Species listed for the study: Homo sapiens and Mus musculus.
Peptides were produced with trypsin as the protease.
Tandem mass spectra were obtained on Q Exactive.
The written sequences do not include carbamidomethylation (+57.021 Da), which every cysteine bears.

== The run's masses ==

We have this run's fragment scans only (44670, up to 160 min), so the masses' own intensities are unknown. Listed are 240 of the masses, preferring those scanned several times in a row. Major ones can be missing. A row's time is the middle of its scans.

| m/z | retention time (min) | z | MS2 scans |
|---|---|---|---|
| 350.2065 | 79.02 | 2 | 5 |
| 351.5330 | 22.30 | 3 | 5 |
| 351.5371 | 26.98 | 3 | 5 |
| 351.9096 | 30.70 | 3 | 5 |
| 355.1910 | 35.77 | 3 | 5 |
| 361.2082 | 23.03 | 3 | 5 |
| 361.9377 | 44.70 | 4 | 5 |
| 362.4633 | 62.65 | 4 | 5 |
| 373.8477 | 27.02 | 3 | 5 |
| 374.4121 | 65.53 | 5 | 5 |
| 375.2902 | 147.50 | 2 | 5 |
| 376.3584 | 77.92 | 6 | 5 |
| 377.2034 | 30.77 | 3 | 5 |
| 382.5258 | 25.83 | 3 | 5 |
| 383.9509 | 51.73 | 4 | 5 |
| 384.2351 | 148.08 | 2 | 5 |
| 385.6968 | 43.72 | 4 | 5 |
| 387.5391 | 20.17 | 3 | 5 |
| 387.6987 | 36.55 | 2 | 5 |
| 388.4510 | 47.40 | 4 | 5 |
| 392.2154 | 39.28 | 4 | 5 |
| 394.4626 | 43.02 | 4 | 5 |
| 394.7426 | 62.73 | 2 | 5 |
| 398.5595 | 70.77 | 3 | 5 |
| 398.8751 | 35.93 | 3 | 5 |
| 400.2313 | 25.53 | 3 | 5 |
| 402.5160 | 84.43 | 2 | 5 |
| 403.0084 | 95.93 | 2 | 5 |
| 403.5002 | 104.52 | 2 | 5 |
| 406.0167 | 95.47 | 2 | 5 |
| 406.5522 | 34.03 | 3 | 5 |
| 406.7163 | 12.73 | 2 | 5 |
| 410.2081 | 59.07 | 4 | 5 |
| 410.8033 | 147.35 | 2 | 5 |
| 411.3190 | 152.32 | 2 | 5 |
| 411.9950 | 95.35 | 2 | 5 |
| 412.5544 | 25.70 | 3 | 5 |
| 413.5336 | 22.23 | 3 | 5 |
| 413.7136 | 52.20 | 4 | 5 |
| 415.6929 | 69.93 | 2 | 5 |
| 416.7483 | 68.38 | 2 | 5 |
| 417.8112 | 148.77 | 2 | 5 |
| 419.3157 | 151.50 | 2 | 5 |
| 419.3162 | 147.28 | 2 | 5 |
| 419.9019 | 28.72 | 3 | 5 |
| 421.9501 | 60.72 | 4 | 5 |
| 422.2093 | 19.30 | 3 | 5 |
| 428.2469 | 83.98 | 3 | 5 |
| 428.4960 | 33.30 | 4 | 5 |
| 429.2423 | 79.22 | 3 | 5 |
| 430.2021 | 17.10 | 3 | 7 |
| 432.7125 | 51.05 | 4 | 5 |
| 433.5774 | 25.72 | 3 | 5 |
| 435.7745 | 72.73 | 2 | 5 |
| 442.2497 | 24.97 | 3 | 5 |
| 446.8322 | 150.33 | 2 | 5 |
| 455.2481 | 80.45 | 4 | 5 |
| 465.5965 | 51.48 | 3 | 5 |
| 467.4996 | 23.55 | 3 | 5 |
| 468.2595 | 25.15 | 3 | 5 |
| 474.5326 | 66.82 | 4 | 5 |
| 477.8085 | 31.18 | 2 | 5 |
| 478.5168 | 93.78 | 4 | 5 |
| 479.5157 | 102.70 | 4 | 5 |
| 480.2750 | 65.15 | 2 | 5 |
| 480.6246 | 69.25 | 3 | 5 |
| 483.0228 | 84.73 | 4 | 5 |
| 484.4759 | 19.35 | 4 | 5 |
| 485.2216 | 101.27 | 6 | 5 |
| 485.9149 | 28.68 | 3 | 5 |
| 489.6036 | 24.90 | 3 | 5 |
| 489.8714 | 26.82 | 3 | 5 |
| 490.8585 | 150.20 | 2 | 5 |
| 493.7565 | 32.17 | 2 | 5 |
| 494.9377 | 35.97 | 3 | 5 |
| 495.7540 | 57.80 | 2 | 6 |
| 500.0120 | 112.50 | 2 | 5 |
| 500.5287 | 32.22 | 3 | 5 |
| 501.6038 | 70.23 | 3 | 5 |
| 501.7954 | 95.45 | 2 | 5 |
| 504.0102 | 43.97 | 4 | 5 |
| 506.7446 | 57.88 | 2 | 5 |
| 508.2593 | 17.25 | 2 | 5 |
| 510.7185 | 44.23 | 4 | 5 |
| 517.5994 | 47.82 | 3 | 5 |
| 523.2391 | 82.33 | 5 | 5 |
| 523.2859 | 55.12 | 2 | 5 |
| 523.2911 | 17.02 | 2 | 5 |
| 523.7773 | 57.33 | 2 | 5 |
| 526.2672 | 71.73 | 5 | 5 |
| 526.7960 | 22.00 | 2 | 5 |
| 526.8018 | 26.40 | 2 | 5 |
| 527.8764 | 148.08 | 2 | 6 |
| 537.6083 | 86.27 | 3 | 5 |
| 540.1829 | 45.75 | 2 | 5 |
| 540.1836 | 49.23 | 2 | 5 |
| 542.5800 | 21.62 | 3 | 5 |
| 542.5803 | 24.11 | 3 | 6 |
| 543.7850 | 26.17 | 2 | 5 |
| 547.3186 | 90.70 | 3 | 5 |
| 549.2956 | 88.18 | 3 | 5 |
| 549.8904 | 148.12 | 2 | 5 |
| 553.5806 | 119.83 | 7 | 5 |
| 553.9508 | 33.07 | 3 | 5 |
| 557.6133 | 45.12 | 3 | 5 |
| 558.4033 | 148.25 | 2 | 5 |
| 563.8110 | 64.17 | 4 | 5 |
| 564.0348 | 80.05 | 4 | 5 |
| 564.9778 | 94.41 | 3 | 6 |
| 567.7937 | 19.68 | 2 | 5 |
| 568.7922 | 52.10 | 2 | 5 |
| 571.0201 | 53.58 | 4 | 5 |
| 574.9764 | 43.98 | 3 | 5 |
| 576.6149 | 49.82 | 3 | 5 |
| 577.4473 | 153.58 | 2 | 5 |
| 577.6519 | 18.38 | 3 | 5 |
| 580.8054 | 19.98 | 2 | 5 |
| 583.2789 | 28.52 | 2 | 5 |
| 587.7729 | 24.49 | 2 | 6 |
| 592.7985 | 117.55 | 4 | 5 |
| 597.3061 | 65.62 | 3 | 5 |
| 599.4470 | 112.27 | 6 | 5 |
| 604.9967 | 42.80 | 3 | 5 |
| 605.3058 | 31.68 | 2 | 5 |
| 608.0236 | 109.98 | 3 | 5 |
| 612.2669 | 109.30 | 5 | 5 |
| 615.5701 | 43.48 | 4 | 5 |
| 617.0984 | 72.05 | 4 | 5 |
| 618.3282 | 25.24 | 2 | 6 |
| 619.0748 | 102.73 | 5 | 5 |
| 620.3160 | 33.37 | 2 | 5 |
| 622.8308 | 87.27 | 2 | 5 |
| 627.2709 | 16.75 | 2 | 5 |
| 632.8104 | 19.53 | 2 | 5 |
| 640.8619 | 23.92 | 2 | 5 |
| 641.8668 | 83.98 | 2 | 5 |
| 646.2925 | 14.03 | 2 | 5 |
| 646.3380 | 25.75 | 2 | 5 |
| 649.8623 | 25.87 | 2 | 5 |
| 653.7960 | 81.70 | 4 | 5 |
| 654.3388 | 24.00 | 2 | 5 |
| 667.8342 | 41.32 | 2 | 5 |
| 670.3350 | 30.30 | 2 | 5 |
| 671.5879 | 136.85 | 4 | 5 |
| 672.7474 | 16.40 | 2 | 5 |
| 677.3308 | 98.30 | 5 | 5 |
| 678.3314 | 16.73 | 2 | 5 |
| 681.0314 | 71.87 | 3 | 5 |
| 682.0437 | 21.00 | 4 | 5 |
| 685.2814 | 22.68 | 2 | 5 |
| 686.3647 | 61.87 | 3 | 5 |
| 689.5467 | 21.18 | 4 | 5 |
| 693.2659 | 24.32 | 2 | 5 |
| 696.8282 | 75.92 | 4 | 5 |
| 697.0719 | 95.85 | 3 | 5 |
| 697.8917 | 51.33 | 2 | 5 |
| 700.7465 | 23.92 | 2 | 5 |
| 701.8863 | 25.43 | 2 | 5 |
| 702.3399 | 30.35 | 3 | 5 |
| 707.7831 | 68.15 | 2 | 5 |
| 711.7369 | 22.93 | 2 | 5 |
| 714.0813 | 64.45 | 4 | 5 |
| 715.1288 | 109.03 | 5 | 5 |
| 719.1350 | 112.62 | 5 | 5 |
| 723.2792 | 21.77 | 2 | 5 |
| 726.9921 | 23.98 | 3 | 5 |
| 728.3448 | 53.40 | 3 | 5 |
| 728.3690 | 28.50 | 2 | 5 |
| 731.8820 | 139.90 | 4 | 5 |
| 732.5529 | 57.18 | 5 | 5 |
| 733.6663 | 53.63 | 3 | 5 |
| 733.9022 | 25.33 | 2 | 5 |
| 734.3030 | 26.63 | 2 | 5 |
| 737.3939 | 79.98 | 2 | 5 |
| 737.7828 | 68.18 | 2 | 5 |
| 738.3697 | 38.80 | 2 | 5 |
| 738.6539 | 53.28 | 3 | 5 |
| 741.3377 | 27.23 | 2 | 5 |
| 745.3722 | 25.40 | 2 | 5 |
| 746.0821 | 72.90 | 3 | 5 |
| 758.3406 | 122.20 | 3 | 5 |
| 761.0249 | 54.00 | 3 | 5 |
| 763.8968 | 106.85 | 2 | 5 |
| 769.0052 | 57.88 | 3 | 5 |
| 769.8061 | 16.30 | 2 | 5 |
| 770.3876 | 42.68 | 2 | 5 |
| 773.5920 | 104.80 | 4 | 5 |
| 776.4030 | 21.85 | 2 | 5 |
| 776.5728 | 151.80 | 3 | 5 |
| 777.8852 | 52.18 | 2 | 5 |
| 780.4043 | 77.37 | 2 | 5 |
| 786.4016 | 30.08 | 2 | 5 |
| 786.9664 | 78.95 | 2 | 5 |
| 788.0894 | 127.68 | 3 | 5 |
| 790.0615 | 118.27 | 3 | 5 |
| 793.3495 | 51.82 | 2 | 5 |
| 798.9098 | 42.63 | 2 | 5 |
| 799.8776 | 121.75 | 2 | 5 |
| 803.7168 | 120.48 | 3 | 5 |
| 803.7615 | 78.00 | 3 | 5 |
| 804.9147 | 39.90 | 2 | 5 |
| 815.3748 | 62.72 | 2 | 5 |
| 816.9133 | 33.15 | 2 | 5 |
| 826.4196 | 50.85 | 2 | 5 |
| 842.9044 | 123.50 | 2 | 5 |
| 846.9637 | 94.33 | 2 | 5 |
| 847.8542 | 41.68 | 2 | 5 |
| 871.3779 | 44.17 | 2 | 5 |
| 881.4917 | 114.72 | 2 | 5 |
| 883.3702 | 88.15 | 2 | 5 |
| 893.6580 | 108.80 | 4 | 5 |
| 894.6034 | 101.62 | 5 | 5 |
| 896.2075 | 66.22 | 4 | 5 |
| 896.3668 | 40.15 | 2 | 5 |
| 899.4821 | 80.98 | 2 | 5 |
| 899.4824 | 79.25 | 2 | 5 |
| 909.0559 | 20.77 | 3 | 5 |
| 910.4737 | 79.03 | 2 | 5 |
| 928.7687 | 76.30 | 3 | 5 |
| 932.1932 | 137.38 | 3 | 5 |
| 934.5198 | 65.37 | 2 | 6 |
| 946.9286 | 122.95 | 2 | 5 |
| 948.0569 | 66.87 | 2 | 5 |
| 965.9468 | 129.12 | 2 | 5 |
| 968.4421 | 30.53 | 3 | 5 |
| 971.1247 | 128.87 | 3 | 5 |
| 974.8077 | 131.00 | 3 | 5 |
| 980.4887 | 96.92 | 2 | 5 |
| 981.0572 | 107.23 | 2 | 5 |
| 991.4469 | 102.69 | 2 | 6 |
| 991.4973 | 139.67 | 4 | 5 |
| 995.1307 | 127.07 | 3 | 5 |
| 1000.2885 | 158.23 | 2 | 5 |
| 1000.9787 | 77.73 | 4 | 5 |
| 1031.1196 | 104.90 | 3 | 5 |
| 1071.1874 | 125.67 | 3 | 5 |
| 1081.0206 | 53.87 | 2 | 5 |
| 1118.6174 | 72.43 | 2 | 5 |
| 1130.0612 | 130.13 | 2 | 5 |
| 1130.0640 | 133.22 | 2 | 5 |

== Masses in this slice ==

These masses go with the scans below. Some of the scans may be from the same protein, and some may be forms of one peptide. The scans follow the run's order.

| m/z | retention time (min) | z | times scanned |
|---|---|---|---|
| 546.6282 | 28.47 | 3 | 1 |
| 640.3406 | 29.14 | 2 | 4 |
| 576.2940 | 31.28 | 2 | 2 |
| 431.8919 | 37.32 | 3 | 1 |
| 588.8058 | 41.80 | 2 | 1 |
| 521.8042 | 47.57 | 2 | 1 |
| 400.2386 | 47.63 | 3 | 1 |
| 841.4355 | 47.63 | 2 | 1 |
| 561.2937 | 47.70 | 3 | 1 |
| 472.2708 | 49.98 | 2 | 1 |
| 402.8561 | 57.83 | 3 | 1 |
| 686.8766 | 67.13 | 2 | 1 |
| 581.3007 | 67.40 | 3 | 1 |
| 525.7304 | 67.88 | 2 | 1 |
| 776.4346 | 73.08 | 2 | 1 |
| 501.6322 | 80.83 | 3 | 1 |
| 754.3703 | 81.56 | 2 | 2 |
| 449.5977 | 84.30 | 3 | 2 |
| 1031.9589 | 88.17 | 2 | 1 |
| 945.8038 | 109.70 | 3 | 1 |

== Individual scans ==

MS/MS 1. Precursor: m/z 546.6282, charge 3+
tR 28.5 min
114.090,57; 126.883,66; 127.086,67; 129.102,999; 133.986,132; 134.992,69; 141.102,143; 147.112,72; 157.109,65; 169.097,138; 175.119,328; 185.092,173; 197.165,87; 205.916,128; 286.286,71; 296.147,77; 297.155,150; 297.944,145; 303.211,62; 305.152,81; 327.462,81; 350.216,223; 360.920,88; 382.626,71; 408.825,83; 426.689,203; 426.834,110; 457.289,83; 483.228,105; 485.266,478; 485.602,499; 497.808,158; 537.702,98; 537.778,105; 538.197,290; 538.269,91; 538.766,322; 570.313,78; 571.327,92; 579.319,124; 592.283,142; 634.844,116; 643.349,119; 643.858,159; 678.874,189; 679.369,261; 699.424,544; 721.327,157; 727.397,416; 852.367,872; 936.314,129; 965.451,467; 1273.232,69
Call: (+42.01)-AAPAQQTTQPGGGKRK
Certainty: high
Protein: THUMP domain-containing protein 1 (THUMPD1, Q9NXG2)
Interpreted peaks:
129.10: y1-H2O
699.42: y7
485.60: y14 3+ M+1
485.27: y14 3+
727.40: y14 2+
350.22: y7 2+
678.87: y13 2+
185.09: b2
297.16: internal PAQ
579.32: y11 2+
643.35: y12 2+
634.84: y12-NH3 2+
570.31: y11-H2O 2+
147.11: y1
303.21: y2

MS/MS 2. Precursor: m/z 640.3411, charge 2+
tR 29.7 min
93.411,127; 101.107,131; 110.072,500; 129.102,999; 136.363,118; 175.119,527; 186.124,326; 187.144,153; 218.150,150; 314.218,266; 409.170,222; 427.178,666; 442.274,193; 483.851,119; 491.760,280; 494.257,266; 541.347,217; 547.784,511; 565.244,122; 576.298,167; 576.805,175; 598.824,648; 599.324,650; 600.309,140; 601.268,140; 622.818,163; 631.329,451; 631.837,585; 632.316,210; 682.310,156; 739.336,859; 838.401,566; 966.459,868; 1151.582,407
Call: KGKGAVGAYGSER
Certainty: very high
Protein: Tuftelin-interacting protein 11 (TFIP11, Q9UBB9)
Interpreted peaks:
966.46: y10
739.34: y7
631.84: precursor-NH3 2+
838.40: y8
175.12: y1
547.78: y11 2+
631.33: precursor-H2O 2+
1151.58: y12
186.12: b2
314.22: b3
541.35: b6
442.27: b5
576.81: y12 2+ M+1
576.30: y12 2+
682.31: y6
101.11: a1

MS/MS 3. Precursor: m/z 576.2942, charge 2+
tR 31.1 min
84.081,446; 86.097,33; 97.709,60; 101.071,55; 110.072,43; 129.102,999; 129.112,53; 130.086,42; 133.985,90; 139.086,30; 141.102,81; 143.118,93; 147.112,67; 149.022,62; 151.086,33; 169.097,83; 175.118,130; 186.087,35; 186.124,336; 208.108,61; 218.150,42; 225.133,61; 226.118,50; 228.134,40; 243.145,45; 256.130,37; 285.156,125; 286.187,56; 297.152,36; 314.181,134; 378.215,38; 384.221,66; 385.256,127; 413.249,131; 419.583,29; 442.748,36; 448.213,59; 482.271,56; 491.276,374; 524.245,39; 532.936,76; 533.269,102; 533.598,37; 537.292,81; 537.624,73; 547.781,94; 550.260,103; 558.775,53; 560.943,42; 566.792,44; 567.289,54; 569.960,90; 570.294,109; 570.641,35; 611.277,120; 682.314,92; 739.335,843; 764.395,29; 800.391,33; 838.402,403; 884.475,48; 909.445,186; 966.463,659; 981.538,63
Relative to scan 2, this peptide measures about 128.09 Da lighter. Recurring here: scan 2's y1, y6, y7, y8, y10 and y11 2+. Shifted by that mass: scan 2's b3 to 186.12 (b2 here), b5 to 314.18 (b4 here), b6 to 413.25 (b5 here).
Call: GKGAVGAYGSER
Certainty: very high
Protein: Tuftelin-interacting protein 11 (TFIP11, Q9UBB9)
Interpreted peaks:
739.34: y7
966.46: y10
84.08: imm K-NH3
838.40: y8
186.12: b2
909.45: y9
314.18: b4
413.25: b5
175.12: y1
385.26: a5
285.16: internal GAVG
611.28: y5
547.78: y11 2+
682.31: y6
169.10: b2-NH3
225.13: b3-H2O
448.21: y4
286.19: a4
567.29: precursor-H2O 2+
129.11: imm R
226.12: b3-NH3
243.15: b3
228.13: internal GAV
297.15: b4-NH3

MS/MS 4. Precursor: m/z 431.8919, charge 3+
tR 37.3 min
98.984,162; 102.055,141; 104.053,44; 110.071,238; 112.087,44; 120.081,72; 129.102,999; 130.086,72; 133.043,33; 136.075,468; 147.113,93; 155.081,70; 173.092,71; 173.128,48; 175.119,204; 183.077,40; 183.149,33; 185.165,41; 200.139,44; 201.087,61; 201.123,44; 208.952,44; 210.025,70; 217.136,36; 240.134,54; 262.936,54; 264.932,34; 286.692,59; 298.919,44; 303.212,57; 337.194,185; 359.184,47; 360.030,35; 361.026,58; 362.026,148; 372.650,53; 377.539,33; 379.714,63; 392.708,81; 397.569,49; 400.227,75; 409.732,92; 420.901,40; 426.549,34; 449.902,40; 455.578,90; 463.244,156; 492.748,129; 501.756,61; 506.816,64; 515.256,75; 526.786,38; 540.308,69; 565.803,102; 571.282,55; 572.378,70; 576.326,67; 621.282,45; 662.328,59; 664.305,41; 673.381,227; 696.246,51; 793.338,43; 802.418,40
Call: YKEAEPLCKR
Certainty: very high
Protein: Kinesin light chain 1 (KLC1, Q07866) (or a close relative)
Interpreted peaks:
136.08: imm Y
673.38: y5
175.12: y1
337.19: y5 2+
463.24: y3
102.06: imm E
492.75: y8-H2O 2+
565.80: y9 2+
392.71: y6-H2O 2+
576.33: y4
501.76: y8 2+
303.21: y2
621.28: b5
112.09: imm R-NH3
802.42: y6
133.04: imm C(cam)
377.54: y9 3+

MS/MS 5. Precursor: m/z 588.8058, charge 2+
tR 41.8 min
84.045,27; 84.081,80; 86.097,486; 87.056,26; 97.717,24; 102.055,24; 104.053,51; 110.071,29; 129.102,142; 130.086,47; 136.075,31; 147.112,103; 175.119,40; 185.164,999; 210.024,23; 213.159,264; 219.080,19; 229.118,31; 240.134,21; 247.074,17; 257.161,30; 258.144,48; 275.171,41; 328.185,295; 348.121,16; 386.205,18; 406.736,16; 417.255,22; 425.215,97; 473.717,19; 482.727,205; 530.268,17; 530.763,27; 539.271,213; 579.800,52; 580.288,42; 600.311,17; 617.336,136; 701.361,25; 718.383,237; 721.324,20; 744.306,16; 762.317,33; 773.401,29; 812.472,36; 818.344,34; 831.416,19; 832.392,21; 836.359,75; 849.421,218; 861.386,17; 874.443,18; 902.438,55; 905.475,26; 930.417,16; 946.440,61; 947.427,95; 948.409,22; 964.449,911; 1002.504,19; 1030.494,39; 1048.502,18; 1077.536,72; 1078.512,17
Call: VIDMTGREQK
Certainty: very high
Protein: Tuftelin-interacting protein 11 (TFIP11, Q9UBB9)
Interpreted peaks:
185.16: a2
964.45: y8
86.10: imm L/I
328.19: b3
213.16: b2
718.38: y6
849.42: y7
539.27: y9 2+
482.73: y8 2+
129.10: y1-H2O
617.34: y5
147.11: y1
425.22: y7 2+
947.43: y8-NH3
84.08: imm K-NH3
1077.54: y9
946.44: y8-H2O
902.44: b8
579.80: precursor-H2O 2+
104.05: imm M
258.14: y2-NH3
130.09: y1-NH3
580.29: precursor-NH3 2+
275.17: y2
1030.49: b9
229.12: internal ID
257.16: y2-H2O
773.40: b7
84.05: imm E-H2O
701.36: y6-NH3
102.06: imm E
832.39: y7-NH3
219.08: internal DM-CO
831.42: y7-H2O
1002.50: a9
386.21: y3-H2O
874.44: a8
247.07: internal DM
600.31: y5-NH3
530.27: y9-H2O 2+
348.12: internal DMT

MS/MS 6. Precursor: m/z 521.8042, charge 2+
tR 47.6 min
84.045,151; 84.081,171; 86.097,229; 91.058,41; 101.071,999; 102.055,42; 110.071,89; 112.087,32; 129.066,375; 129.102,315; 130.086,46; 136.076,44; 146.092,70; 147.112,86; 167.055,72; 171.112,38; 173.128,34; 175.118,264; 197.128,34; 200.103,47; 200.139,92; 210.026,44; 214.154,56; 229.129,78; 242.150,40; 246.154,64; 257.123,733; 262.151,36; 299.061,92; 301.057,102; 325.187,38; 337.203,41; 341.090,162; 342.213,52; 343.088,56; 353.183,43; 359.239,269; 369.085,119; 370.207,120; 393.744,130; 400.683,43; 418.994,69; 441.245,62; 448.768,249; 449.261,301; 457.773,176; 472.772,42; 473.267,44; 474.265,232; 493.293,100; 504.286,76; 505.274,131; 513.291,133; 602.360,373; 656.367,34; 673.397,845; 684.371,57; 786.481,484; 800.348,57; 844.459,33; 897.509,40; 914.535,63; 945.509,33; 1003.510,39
Call: GAQLAKDIAR
Certainty: very high
Protein: U2 small nuclear ribonucleoprotein A' (SNRPA1, P09661)
Interpreted peaks:
101.07: a2
673.40: y6
257.12: b3
786.48: y7
129.07: b2
602.36: y5
449.26: y8-NH3 2+
359.24: y3
175.12: y1
448.77: y8-H2O 2+
474.27: y4
86.10: imm L/I
457.77: y8 2+
84.08: imm K-NH3
84.05: imm Q-NH3
513.29: precursor-NH3 2+
393.74: y7 2+
370.21: b4
493.29: y9 2+
200.14: internal AK
229.13: a3
246.15: y2
914.54: y8
441.25: b5
684.37: b7
214.15: internal QL-CO
342.21: y3-NH3
200.10: internal AQ
353.18: b4-NH3
337.20: y6 2+
242.15: internal QL
897.51: y8-NH3
656.37: y6-NH3
112.09: imm R-NH3

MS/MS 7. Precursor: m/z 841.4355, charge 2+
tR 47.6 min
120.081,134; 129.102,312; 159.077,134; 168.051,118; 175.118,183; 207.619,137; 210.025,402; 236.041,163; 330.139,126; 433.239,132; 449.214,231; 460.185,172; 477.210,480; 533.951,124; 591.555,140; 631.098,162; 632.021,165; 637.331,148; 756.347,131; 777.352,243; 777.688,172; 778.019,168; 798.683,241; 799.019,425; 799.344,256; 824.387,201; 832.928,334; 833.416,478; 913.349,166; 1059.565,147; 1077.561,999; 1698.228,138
Call: TGGNFKPSQKGFAGGTK
Certainty: high
Protein: Tuftelin-interacting protein 11 (TFIP11, Q9UBB9)
Interpreted peaks:
1077.56: y11
477.21: b5
832.93: precursor-NH3 2+
129.10: y1-H2O
449.21: a5
460.19: b5-NH3
637.33: y7
1059.57: y11-H2O
120.08: imm F
159.08: b2
433.24: y5
330.14: b4

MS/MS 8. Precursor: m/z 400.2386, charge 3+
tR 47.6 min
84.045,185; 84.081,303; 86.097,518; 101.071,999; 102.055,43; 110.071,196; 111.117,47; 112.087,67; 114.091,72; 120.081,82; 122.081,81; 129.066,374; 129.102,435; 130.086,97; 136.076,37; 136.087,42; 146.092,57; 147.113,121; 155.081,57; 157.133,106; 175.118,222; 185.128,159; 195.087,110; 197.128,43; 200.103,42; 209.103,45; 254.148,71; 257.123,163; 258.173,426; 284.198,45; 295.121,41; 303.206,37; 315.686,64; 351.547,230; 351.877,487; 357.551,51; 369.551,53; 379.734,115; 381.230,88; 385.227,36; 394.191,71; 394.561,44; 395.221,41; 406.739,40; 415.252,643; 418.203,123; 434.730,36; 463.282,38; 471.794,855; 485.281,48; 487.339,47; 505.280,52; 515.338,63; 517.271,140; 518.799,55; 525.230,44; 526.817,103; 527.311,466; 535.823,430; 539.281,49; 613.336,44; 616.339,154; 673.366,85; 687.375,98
Compared with scan 6, this peptide measures about 156.10 Da heavier. The peaks in common include that scan's b2, b3 and y1. Shifted by that mass, divided by the ion's charge: that scan's y3 to 515.34 (y4 here), y6 2+ to 415.25 (y7 2+ here), y7 2+ to 471.79 (y8 2+ here), y8 2+ to 535.82 (y9 2+ here).
Call: GAQLAKDIARR
Certainty: very high
Protein: U2 small nuclear ribonucleoprotein A' (SNRPA1, P09661)
Interpreted peaks:
101.07: a2
471.79: y8 2+
415.25: y7 2+
86.10: imm L/I
527.31: y9-NH3 2+
535.82: y9 2+
258.17: y4 2+
129.07: b2
84.08: imm K-NH3
175.12: y1
84.05: imm Q-NH3
257.12: b3
185.13: internal LA
379.73: y6 2+
157.13: internal LA-CO
526.82: y9-H2O 2+
381.23: y10 3+
112.09: imm R-NH3
315.69: y5 2+
515.34: y4
357.55: y9 3+
613.34: y5-NH3
394.56: precursor-NH3 3+
200.10: internal AQ
406.74: y7-NH3 2+
463.28: y8-NH3 2+
385.23: y3-NH3

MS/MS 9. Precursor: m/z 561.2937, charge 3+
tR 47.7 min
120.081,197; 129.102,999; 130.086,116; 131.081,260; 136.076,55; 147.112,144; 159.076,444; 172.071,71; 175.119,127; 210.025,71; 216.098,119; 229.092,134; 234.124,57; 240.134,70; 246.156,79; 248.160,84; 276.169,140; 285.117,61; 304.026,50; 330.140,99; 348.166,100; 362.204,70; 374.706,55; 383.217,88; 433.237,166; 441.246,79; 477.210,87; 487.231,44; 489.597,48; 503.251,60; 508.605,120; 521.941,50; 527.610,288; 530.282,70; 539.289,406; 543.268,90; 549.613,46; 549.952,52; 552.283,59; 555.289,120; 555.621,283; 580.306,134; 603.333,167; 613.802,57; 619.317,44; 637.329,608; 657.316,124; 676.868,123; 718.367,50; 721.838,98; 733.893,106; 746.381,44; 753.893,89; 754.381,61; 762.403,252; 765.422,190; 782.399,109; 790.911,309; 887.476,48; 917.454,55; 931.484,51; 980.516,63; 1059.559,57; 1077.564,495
The same neutral mass as scan 7, in a different charge state and at about the same time. The peaks in common include that scan's b2, b4, b5, y5, y7 and y11.
Call: TGGNFKPSQKGFAGGTK
Certainty: very high
Protein: Tuftelin-interacting protein 11 (TFIP11, Q9UBB9)
Interpreted peaks:
129.10: y1-H2O
637.33: y7
1077.56: y11
159.08: b2
539.29: y11 2+
790.91: y16 2+
527.61: y16 3+
555.62: precursor-NH3 3+
131.08: a2
762.40: y15 2+
120.08: imm F
765.42: y8
603.33: y12 2+
433.24: y5
147.11: y1
276.17: internal FK
580.31: y6
229.09: internal GGN
676.87: y13 2+
508.61: y15 3+
555.29: precursor-H2O 3+
216.10: b3
130.09: y1-NH3
782.40: y16-NH3 2+
733.89: y14 2+
330.14: b4
543.27: b11-NH3 2+
753.89: y15-NH3 2+
383.22: y8 2+
477.21: b5
248.16: y2
441.25: internal KPSQ
172.07: internal GN
362.20: y4
530.28: y11-H2O 2+
980.52: y10
1059.56: y11-H2O
374.71: y8-NH3 2+
917.45: b9
489.60: y14 3+
619.32: y7-H2O

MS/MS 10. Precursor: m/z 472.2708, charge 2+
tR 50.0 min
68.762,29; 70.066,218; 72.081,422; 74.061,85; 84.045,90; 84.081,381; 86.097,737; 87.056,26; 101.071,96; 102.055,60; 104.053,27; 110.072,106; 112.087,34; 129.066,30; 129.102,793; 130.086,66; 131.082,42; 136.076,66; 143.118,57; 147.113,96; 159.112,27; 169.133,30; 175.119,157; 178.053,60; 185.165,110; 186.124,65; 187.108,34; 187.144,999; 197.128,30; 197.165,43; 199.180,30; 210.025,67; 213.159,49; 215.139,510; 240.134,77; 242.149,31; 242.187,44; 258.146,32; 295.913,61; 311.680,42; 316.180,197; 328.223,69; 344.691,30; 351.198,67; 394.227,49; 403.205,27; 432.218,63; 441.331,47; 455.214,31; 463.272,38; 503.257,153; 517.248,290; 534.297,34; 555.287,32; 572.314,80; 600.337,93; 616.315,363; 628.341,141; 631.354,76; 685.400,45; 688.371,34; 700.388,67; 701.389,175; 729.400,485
Call: TLLVNNNR
Certainty: very high
Protein: U2 small nuclear ribonucleoprotein A' (SNRPA1, P09661)
Interpreted peaks:
187.14: a2
86.10: imm L/I
215.14: b2
729.40: y6
72.08: imm V
616.32: y5
517.25: y4
175.12: y1
185.17: internal LV-CO
74.06: a1
328.22: b3
213.16: internal LV
112.09: imm R-NH3
197.13: b2-H2O
403.21: y3
87.06: imm N

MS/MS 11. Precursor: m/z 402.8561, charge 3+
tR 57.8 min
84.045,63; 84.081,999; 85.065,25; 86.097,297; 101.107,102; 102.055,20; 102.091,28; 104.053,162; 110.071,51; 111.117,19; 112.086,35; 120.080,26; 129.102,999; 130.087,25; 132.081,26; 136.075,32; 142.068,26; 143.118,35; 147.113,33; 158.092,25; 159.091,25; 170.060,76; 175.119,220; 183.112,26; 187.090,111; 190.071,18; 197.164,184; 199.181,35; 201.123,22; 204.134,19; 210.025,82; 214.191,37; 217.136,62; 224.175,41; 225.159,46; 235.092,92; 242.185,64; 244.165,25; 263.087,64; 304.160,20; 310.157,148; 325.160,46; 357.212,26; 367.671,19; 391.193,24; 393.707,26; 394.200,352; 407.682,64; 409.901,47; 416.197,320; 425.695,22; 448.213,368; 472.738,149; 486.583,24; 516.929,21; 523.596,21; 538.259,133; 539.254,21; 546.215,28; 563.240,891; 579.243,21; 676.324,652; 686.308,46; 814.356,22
Call: MMIPDCQRR
Certainty: very high
Protein: Tubulin-specific chaperone A (TBCA, O75347)
Interpreted peaks:
416.20: y6 2+
86.10: imm L/I
175.12: y1
104.05: imm M
472.74: y7 2+
310.16: y4 2+
538.26: y8 2+
235.09: a2
407.68: y6-NH3 2+
263.09: b2
84.05: imm Q-NH3
112.09: imm R-NH3
158.09: y1-NH3
814.36: y6-NH3
367.67: y5 2+

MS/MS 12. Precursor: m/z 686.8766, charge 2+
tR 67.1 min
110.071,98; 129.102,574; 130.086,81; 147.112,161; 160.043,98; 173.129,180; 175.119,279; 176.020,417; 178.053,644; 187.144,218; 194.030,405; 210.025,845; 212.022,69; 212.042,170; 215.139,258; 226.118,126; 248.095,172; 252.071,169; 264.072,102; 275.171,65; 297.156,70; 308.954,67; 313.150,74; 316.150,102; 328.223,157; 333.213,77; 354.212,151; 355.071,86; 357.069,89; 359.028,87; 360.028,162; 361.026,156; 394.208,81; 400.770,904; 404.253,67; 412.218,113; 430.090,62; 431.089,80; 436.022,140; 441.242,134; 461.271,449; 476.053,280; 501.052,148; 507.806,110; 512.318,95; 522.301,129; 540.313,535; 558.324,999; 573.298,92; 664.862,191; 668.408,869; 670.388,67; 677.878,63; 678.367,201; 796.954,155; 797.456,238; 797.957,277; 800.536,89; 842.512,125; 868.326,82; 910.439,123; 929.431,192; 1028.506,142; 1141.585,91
Against scan 10, the neutral mass is about 429.21 Da heavier. Shared peaks include that scan's b2, b3 and y1.
Call: TLLVNNNRICR
Certainty: high
Protein: U2 small nuclear ribonucleoprotein A' (SNRPA1, P09661)
Interpreted peaks:
175.12: y1
215.14: b2
187.14: a2
678.37: precursor-NH3 2+
929.43: y7-NH3
328.22: b3
1028.51: y8-NH3
1141.59: y9-NH3
677.88: precursor-H2O 2+

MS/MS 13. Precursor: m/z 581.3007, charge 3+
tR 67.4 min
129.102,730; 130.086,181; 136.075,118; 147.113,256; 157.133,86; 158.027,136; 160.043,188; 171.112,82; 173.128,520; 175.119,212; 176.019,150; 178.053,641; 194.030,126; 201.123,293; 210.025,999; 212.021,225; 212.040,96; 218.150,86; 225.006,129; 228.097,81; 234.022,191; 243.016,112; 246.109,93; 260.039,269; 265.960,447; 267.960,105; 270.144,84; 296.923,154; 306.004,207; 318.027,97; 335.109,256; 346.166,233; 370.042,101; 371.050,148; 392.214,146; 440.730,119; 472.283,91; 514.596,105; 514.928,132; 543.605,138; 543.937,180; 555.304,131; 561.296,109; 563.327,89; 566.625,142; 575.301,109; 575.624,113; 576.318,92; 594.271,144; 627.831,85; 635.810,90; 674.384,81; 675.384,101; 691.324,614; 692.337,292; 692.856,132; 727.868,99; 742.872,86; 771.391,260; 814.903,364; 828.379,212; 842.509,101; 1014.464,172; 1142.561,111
Call: LSSALQKWHPSDSSAK
Certainty: very high
Protein: Tuftelin-interacting protein 11 (TFIP11, Q9UBB9)
Interpreted peaks:
129.10: y1-H2O
691.32: y7
173.13: a2
814.90: y15 2+
201.12: b2
771.39: y14 2+
147.11: y1
346.17: y7 2+
828.38: y8
130.09: y1-NH3
543.94: y15 3+ M+1
1014.46: y9
392.21: y4
594.27: y6
543.61: y15 3+
514.93: y14 3+ M+1
575.62: precursor-NH3 3+
1142.56: y10
575.30: precursor-H2O 3+
514.60: y14 3+
727.87: y13 2+
246.11: internal SSA
635.81: y11 2+
218.15: y2
270.14: b3-H2O
228.10: internal SSA-H2O

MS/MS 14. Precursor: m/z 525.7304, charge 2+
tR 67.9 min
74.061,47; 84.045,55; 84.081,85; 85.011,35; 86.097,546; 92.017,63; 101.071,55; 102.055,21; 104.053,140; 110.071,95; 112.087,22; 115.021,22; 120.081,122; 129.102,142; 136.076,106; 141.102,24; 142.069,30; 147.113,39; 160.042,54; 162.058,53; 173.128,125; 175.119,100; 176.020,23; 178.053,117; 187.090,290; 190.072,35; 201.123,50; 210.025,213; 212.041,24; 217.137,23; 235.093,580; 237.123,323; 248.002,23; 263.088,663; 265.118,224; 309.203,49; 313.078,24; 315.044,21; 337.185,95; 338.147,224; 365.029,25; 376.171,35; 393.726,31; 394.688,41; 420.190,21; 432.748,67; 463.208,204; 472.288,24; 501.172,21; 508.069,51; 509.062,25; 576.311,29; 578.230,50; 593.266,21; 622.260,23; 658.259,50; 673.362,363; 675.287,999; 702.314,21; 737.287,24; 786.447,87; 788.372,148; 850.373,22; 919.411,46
Compared with scan 11, this peptide measures about 156.10 Da lighter. Shared peaks include that scan's b2 and y1. Shifted by that mass, divided by the ion's charge: scan 11's y6 2+ to 338.15 (y5 2+ here), y7 2+ to 394.69 (y6 2+ here).
Call: MMIPDCQR
Certainty: very high
Protein: Tubulin-specific chaperone A (TBCA, O75347)
Interpreted peaks:
675.29: y5
263.09: b2
235.09: a2
86.10: imm L/I
338.15: y5 2+
463.21: y3
788.37: y6
104.05: imm M
175.12: y1
101.07: imm Q
84.05: imm Q-NH3
658.26: y5-NH3
578.23: y4
919.41: y7
394.69: y6 2+
376.17: b3
112.09: imm R-NH3
501.17: internal PDCQ

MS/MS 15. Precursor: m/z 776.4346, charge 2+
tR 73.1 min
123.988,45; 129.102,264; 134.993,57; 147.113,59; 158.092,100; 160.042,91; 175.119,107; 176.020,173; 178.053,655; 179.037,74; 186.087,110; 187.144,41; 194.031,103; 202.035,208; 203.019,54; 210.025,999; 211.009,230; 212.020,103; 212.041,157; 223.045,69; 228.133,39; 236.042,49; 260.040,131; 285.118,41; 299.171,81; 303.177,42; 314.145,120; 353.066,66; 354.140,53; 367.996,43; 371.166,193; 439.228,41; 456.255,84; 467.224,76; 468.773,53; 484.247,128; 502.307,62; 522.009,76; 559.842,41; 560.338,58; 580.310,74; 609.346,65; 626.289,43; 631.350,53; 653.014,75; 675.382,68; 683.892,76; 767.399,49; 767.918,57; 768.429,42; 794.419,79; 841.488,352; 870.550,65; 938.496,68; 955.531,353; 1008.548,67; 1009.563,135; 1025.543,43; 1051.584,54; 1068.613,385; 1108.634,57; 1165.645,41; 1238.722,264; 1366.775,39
Call: NAQGIINPIEAKQR
Certainty: very high
Protein: Tuftelin-interacting protein 11 (TFIP11, Q9UBB9)
Interpreted peaks:
1068.61: y9
955.53: y8
841.49: y7
1238.72: y11
371.17: b4
484.25: b5
314.15: b3
186.09: b2
175.12: y1
158.09: a2
456.26: a5
299.17: internal QGI
467.22: b5-NH3
683.89: y12 2+
580.31: b6-NH3
675.38: y12-NH3 2+
938.50: y8-NH3
502.31: y4
767.92: precursor-NH3 2+
1051.58: y9-NH3
631.35: y5
354.14: b4-NH3
303.18: y2
1366.78: y12

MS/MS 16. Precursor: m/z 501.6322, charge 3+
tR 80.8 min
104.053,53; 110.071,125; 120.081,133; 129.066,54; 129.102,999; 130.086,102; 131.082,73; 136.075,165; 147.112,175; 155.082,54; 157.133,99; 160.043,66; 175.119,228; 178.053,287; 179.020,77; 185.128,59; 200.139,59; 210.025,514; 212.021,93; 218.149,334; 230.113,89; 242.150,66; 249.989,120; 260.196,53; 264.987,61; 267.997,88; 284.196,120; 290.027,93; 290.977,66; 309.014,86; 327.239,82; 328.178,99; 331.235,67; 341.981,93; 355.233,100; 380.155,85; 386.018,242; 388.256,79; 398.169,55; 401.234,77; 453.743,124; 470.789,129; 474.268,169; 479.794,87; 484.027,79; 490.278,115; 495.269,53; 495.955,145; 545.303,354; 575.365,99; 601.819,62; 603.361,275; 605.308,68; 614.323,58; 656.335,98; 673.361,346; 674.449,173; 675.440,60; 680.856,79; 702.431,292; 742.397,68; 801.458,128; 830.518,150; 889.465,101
Call: RYIGIVKQAGLER
Certainty: very high
Protein: Heterogeneous nuclear ribonucleoprotein F (HNRNPF, P52597)
Interpreted peaks:
545.30: y5
673.36: y6
702.43: b6
603.36: b5
175.12: y1
474.27: y4
136.08: imm Y
830.52: b7
495.96: precursor-NH3 3+
470.79: b8-H2O 2+
801.46: y7
284.20: internal IGI
490.28: b4
575.37: a5
328.18: y6-H2O 2+
656.34: y6-NH3
479.79: b8 2+
401.23: y7 2+
242.15: internal AGL

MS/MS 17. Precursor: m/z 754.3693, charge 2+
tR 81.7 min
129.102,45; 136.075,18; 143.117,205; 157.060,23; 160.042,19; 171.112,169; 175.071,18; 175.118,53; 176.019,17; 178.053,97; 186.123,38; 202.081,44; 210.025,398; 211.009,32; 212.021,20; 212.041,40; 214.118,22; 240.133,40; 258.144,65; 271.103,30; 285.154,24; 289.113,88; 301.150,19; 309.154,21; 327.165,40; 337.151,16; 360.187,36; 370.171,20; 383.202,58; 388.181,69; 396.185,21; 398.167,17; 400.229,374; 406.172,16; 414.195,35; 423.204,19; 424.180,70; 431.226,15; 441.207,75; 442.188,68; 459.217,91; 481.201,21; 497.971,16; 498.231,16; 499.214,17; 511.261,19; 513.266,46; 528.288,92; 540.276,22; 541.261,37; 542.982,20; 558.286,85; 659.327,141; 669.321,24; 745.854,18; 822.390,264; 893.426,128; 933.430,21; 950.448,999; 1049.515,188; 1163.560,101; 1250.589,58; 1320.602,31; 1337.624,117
Call: AVSSNVGAYMQPGAR
Certainty: very high
Protein: Tuftelin-interacting protein 11 (TFIP11, Q9UBB9)
Interpreted peaks:
950.45: y9
400.23: y4
822.39: y7
143.12: a2
1049.52: y10
171.11: b2
659.33: y6
893.43: y8
1337.62: y13
1163.56: y11
528.29: y5
459.22: b5
289.11: internal SSN
558.29: b6
441.21: b5-H2O
388.18: internal VSSN
442.19: b5-NH3
258.14: b3
383.20: y4-NH3
1250.59: y12
175.12: y1
202.08: internal SN
327.17: b4-H2O
240.13: b3-H2O
186.12: internal NV-CO
541.26: b6-NH3
1320.60: y13-NH3
271.10: internal SSN-H2O
669.32: y13 2+
157.06: internal SS-H2O
214.12: internal NV
540.28: b6-H2O
933.43: y9-NH3
511.26: y5-NH3
301.15: internal SNV
745.85: precursor-NH3 2+
175.07: internal SS
136.08: imm Y
431.23: a5

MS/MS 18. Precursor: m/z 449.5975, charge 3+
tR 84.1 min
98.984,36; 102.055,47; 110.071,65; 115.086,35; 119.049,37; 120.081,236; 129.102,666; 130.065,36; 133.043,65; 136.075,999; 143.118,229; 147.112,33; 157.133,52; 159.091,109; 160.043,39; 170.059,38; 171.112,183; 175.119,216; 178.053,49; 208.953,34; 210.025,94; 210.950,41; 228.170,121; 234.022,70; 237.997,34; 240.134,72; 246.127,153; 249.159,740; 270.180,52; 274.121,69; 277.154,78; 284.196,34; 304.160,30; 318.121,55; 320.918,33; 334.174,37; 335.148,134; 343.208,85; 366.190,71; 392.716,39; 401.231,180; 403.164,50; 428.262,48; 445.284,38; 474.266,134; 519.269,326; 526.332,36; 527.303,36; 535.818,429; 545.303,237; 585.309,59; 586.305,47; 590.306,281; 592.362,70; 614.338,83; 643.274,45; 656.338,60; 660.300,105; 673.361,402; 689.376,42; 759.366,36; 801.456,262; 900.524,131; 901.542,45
Relative to scan 16, the neutral mass is about 156.10 Da lighter. Recurring here: scan 16's y1, y4, y5, y6, y7 and y7 2+. Shifted by that mass: that scan's b4 to 334.17 (b3 here).
Call: YIGIVKQAGLER
Certainty: very high
Protein: Heterogeneous nuclear ribonucleoprotein F (HNRNPF, P52597)
Interpreted peaks:
136.08: imm Y
249.16: a2
535.82: y10 2+
673.36: y6
801.46: y7
545.30: y5
143.12: internal IG-CO
175.12: y1
171.11: internal IG
401.23: y7 2+
474.27: y4
900.52: y8
228.17: internal VK
277.15: b2
592.36: y11 2+
656.34: y6-NH3
270.18: internal GIV
428.26: b8-H2O 2+
102.06: imm E
392.72: y7-NH3 2+
334.17: b3
284.20: internal IGI
304.16: y2

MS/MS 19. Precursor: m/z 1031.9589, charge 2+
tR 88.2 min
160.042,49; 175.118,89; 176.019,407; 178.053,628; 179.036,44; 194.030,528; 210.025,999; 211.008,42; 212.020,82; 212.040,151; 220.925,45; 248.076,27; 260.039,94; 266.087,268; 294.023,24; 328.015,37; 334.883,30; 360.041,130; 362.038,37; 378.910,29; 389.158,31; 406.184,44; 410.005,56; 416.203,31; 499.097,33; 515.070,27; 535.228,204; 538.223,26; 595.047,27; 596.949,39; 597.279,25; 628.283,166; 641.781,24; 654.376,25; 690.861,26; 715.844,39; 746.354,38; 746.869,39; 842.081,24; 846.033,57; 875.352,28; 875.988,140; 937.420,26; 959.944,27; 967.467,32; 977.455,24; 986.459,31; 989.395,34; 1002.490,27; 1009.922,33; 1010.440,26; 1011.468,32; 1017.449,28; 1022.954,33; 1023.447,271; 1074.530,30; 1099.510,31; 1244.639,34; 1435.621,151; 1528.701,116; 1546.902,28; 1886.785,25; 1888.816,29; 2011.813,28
Call: RMQPDCSNPLTLDECAR
Certainty: very high
Protein: Tuftelin-interacting protein 11 (TFIP11, Q9UBB9)
Interpreted peaks:
1023.45: precursor-NH3 2+
535.23: y4
628.28: b5
1435.62: y12
1528.70: b13
175.12: y1
406.18: y3
989.40: b8
1022.95: precursor-H2O 2+
389.16: y3-NH3
416.20: b3
1074.53: y9
1888.82: b16
875.35: b7
977.46: y8
641.78: b11-H2O 2+

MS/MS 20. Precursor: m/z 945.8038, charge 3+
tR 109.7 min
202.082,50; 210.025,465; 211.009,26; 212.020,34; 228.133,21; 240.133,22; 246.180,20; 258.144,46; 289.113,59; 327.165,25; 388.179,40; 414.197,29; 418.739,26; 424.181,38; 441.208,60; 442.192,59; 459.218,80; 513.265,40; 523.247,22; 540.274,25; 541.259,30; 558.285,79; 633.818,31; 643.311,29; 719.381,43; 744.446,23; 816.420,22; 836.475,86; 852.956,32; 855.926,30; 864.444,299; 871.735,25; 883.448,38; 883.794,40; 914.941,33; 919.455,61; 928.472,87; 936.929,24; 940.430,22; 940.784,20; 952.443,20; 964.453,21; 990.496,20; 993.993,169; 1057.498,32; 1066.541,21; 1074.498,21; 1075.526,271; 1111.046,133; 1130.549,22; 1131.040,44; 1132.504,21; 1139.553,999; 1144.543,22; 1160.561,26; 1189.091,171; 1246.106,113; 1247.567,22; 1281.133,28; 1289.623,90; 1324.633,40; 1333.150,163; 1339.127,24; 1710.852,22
Relative to scan 17, this peptide measures about 1327.67 Da heavier. Shared peaks include that scan's b3, b5 and b6. Shifted by that mass, divided by the ion's charge: that scan's y13 2+ to 1333.15 (y24 2+ here).
Call: AVSSNVGAYMQPGARENIAYLTHTER
Certainty: very high
Protein: Tuftelin-interacting protein 11 (TFIP11, Q9UBB9)
Interpreted peaks:
1139.55: y20 2+
864.44: y15 2+
1075.53: y18 2+
1189.09: y21 2+
993.99: y17 2+
1333.15: y24 2+
1111.05: y19 2+
1246.11: y22 2+
1289.62: y23 2+
928.47: y16 2+
459.22: b5
558.29: b6
919.46: y7
441.21: b5-H2O
289.11: internal SSN
442.19: b5-NH3
202.08: internal SN
258.14: b3
1131.04: y20-NH3 2+
1324.63: y24-NH3 2+
388.18: y3-NH3
914.94: b18-NH3 2+
855.93: y15-NH3 2+
541.26: b6-NH3
643.31: y5
540.27: b6-H2O
327.17: b4-H2O
1130.55: y20-H2O 2+
240.13: b3-H2O
1710.85: y15-NH3
228.13: internal NI
990.50: y8

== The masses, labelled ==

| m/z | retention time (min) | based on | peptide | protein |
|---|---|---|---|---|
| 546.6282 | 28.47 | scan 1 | (+42.01)-AAPAQQTTQPGGGKRK | THUMPD1 |
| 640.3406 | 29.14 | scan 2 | KGKGAVGAYGSER | TFIP11 |
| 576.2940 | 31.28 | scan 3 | GKGAVGAYGSER | TFIP11 |
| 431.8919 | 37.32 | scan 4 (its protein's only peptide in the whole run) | YKEAEPLCKR | KLC1 (or a close relative) (rests on one peptide) |
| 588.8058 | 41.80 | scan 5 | VIDMTGREQK | TFIP11 |
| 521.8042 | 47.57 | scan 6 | GAQLAKDIAR | SNRPA1 |
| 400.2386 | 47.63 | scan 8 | GAQLAKDIARR | SNRPA1 |
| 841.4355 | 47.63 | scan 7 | TGGNFKPSQKGFAGGTK | TFIP11 |
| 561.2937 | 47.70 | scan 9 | TGGNFKPSQKGFAGGTK | TFIP11 |
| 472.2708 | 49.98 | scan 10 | TLLVNNNR | SNRPA1 |
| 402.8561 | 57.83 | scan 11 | MMIPDCQRR | TBCA |
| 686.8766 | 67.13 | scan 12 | TLLVNNNRICR | SNRPA1 |
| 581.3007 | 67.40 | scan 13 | LSSALQKWHPSDSSAK | TFIP11 |
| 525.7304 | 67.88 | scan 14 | MMIPDCQR | TBCA |
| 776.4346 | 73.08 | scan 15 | NAQGIINPIEAKQR | TFIP11 |
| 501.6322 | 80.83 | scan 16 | RYIGIVKQAGLER | HNRNPF |
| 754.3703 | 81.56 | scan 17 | AVSSNVGAYMQPGAR | TFIP11 |
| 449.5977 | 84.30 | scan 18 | YIGIVKQAGLER | HNRNPF |
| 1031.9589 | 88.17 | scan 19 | RMQPDCSNPLTLDECAR | TFIP11 |
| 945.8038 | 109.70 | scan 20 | AVSSNVGAYMQPGARENIAYLTHTER | TFIP11 |

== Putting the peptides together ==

- Scans 2, 3, 5, 7, 9, 13, 15, 17, 19 and 20: 9 peptides of Tuftelin-interacting protein 11 (TFIP11, Q9UBB9). These scans cover residues 121-137, 171-197, 268-277, 386-402, 574-589 and 714-739 of its 837 residues.
- Scans 6, 8, 10 and 12: 4 peptides of U2 small nuclear ribonucleoprotein A' (SNRPA1, P09661). These scans cover residues 68-78 and 167-177 of its 255 residues.
- Scans 11 and 14: 2 peptides of Tubulin-specific chaperone A (TBCA, O75347). These scans cover residues 62-70 of its 108 residues.
- Scans 16 and 18: 2 peptides of Heterogeneous nuclear ribonucleoprotein F (HNRNPF, P52597). These scans cover residues 218-230 of its 415 residues.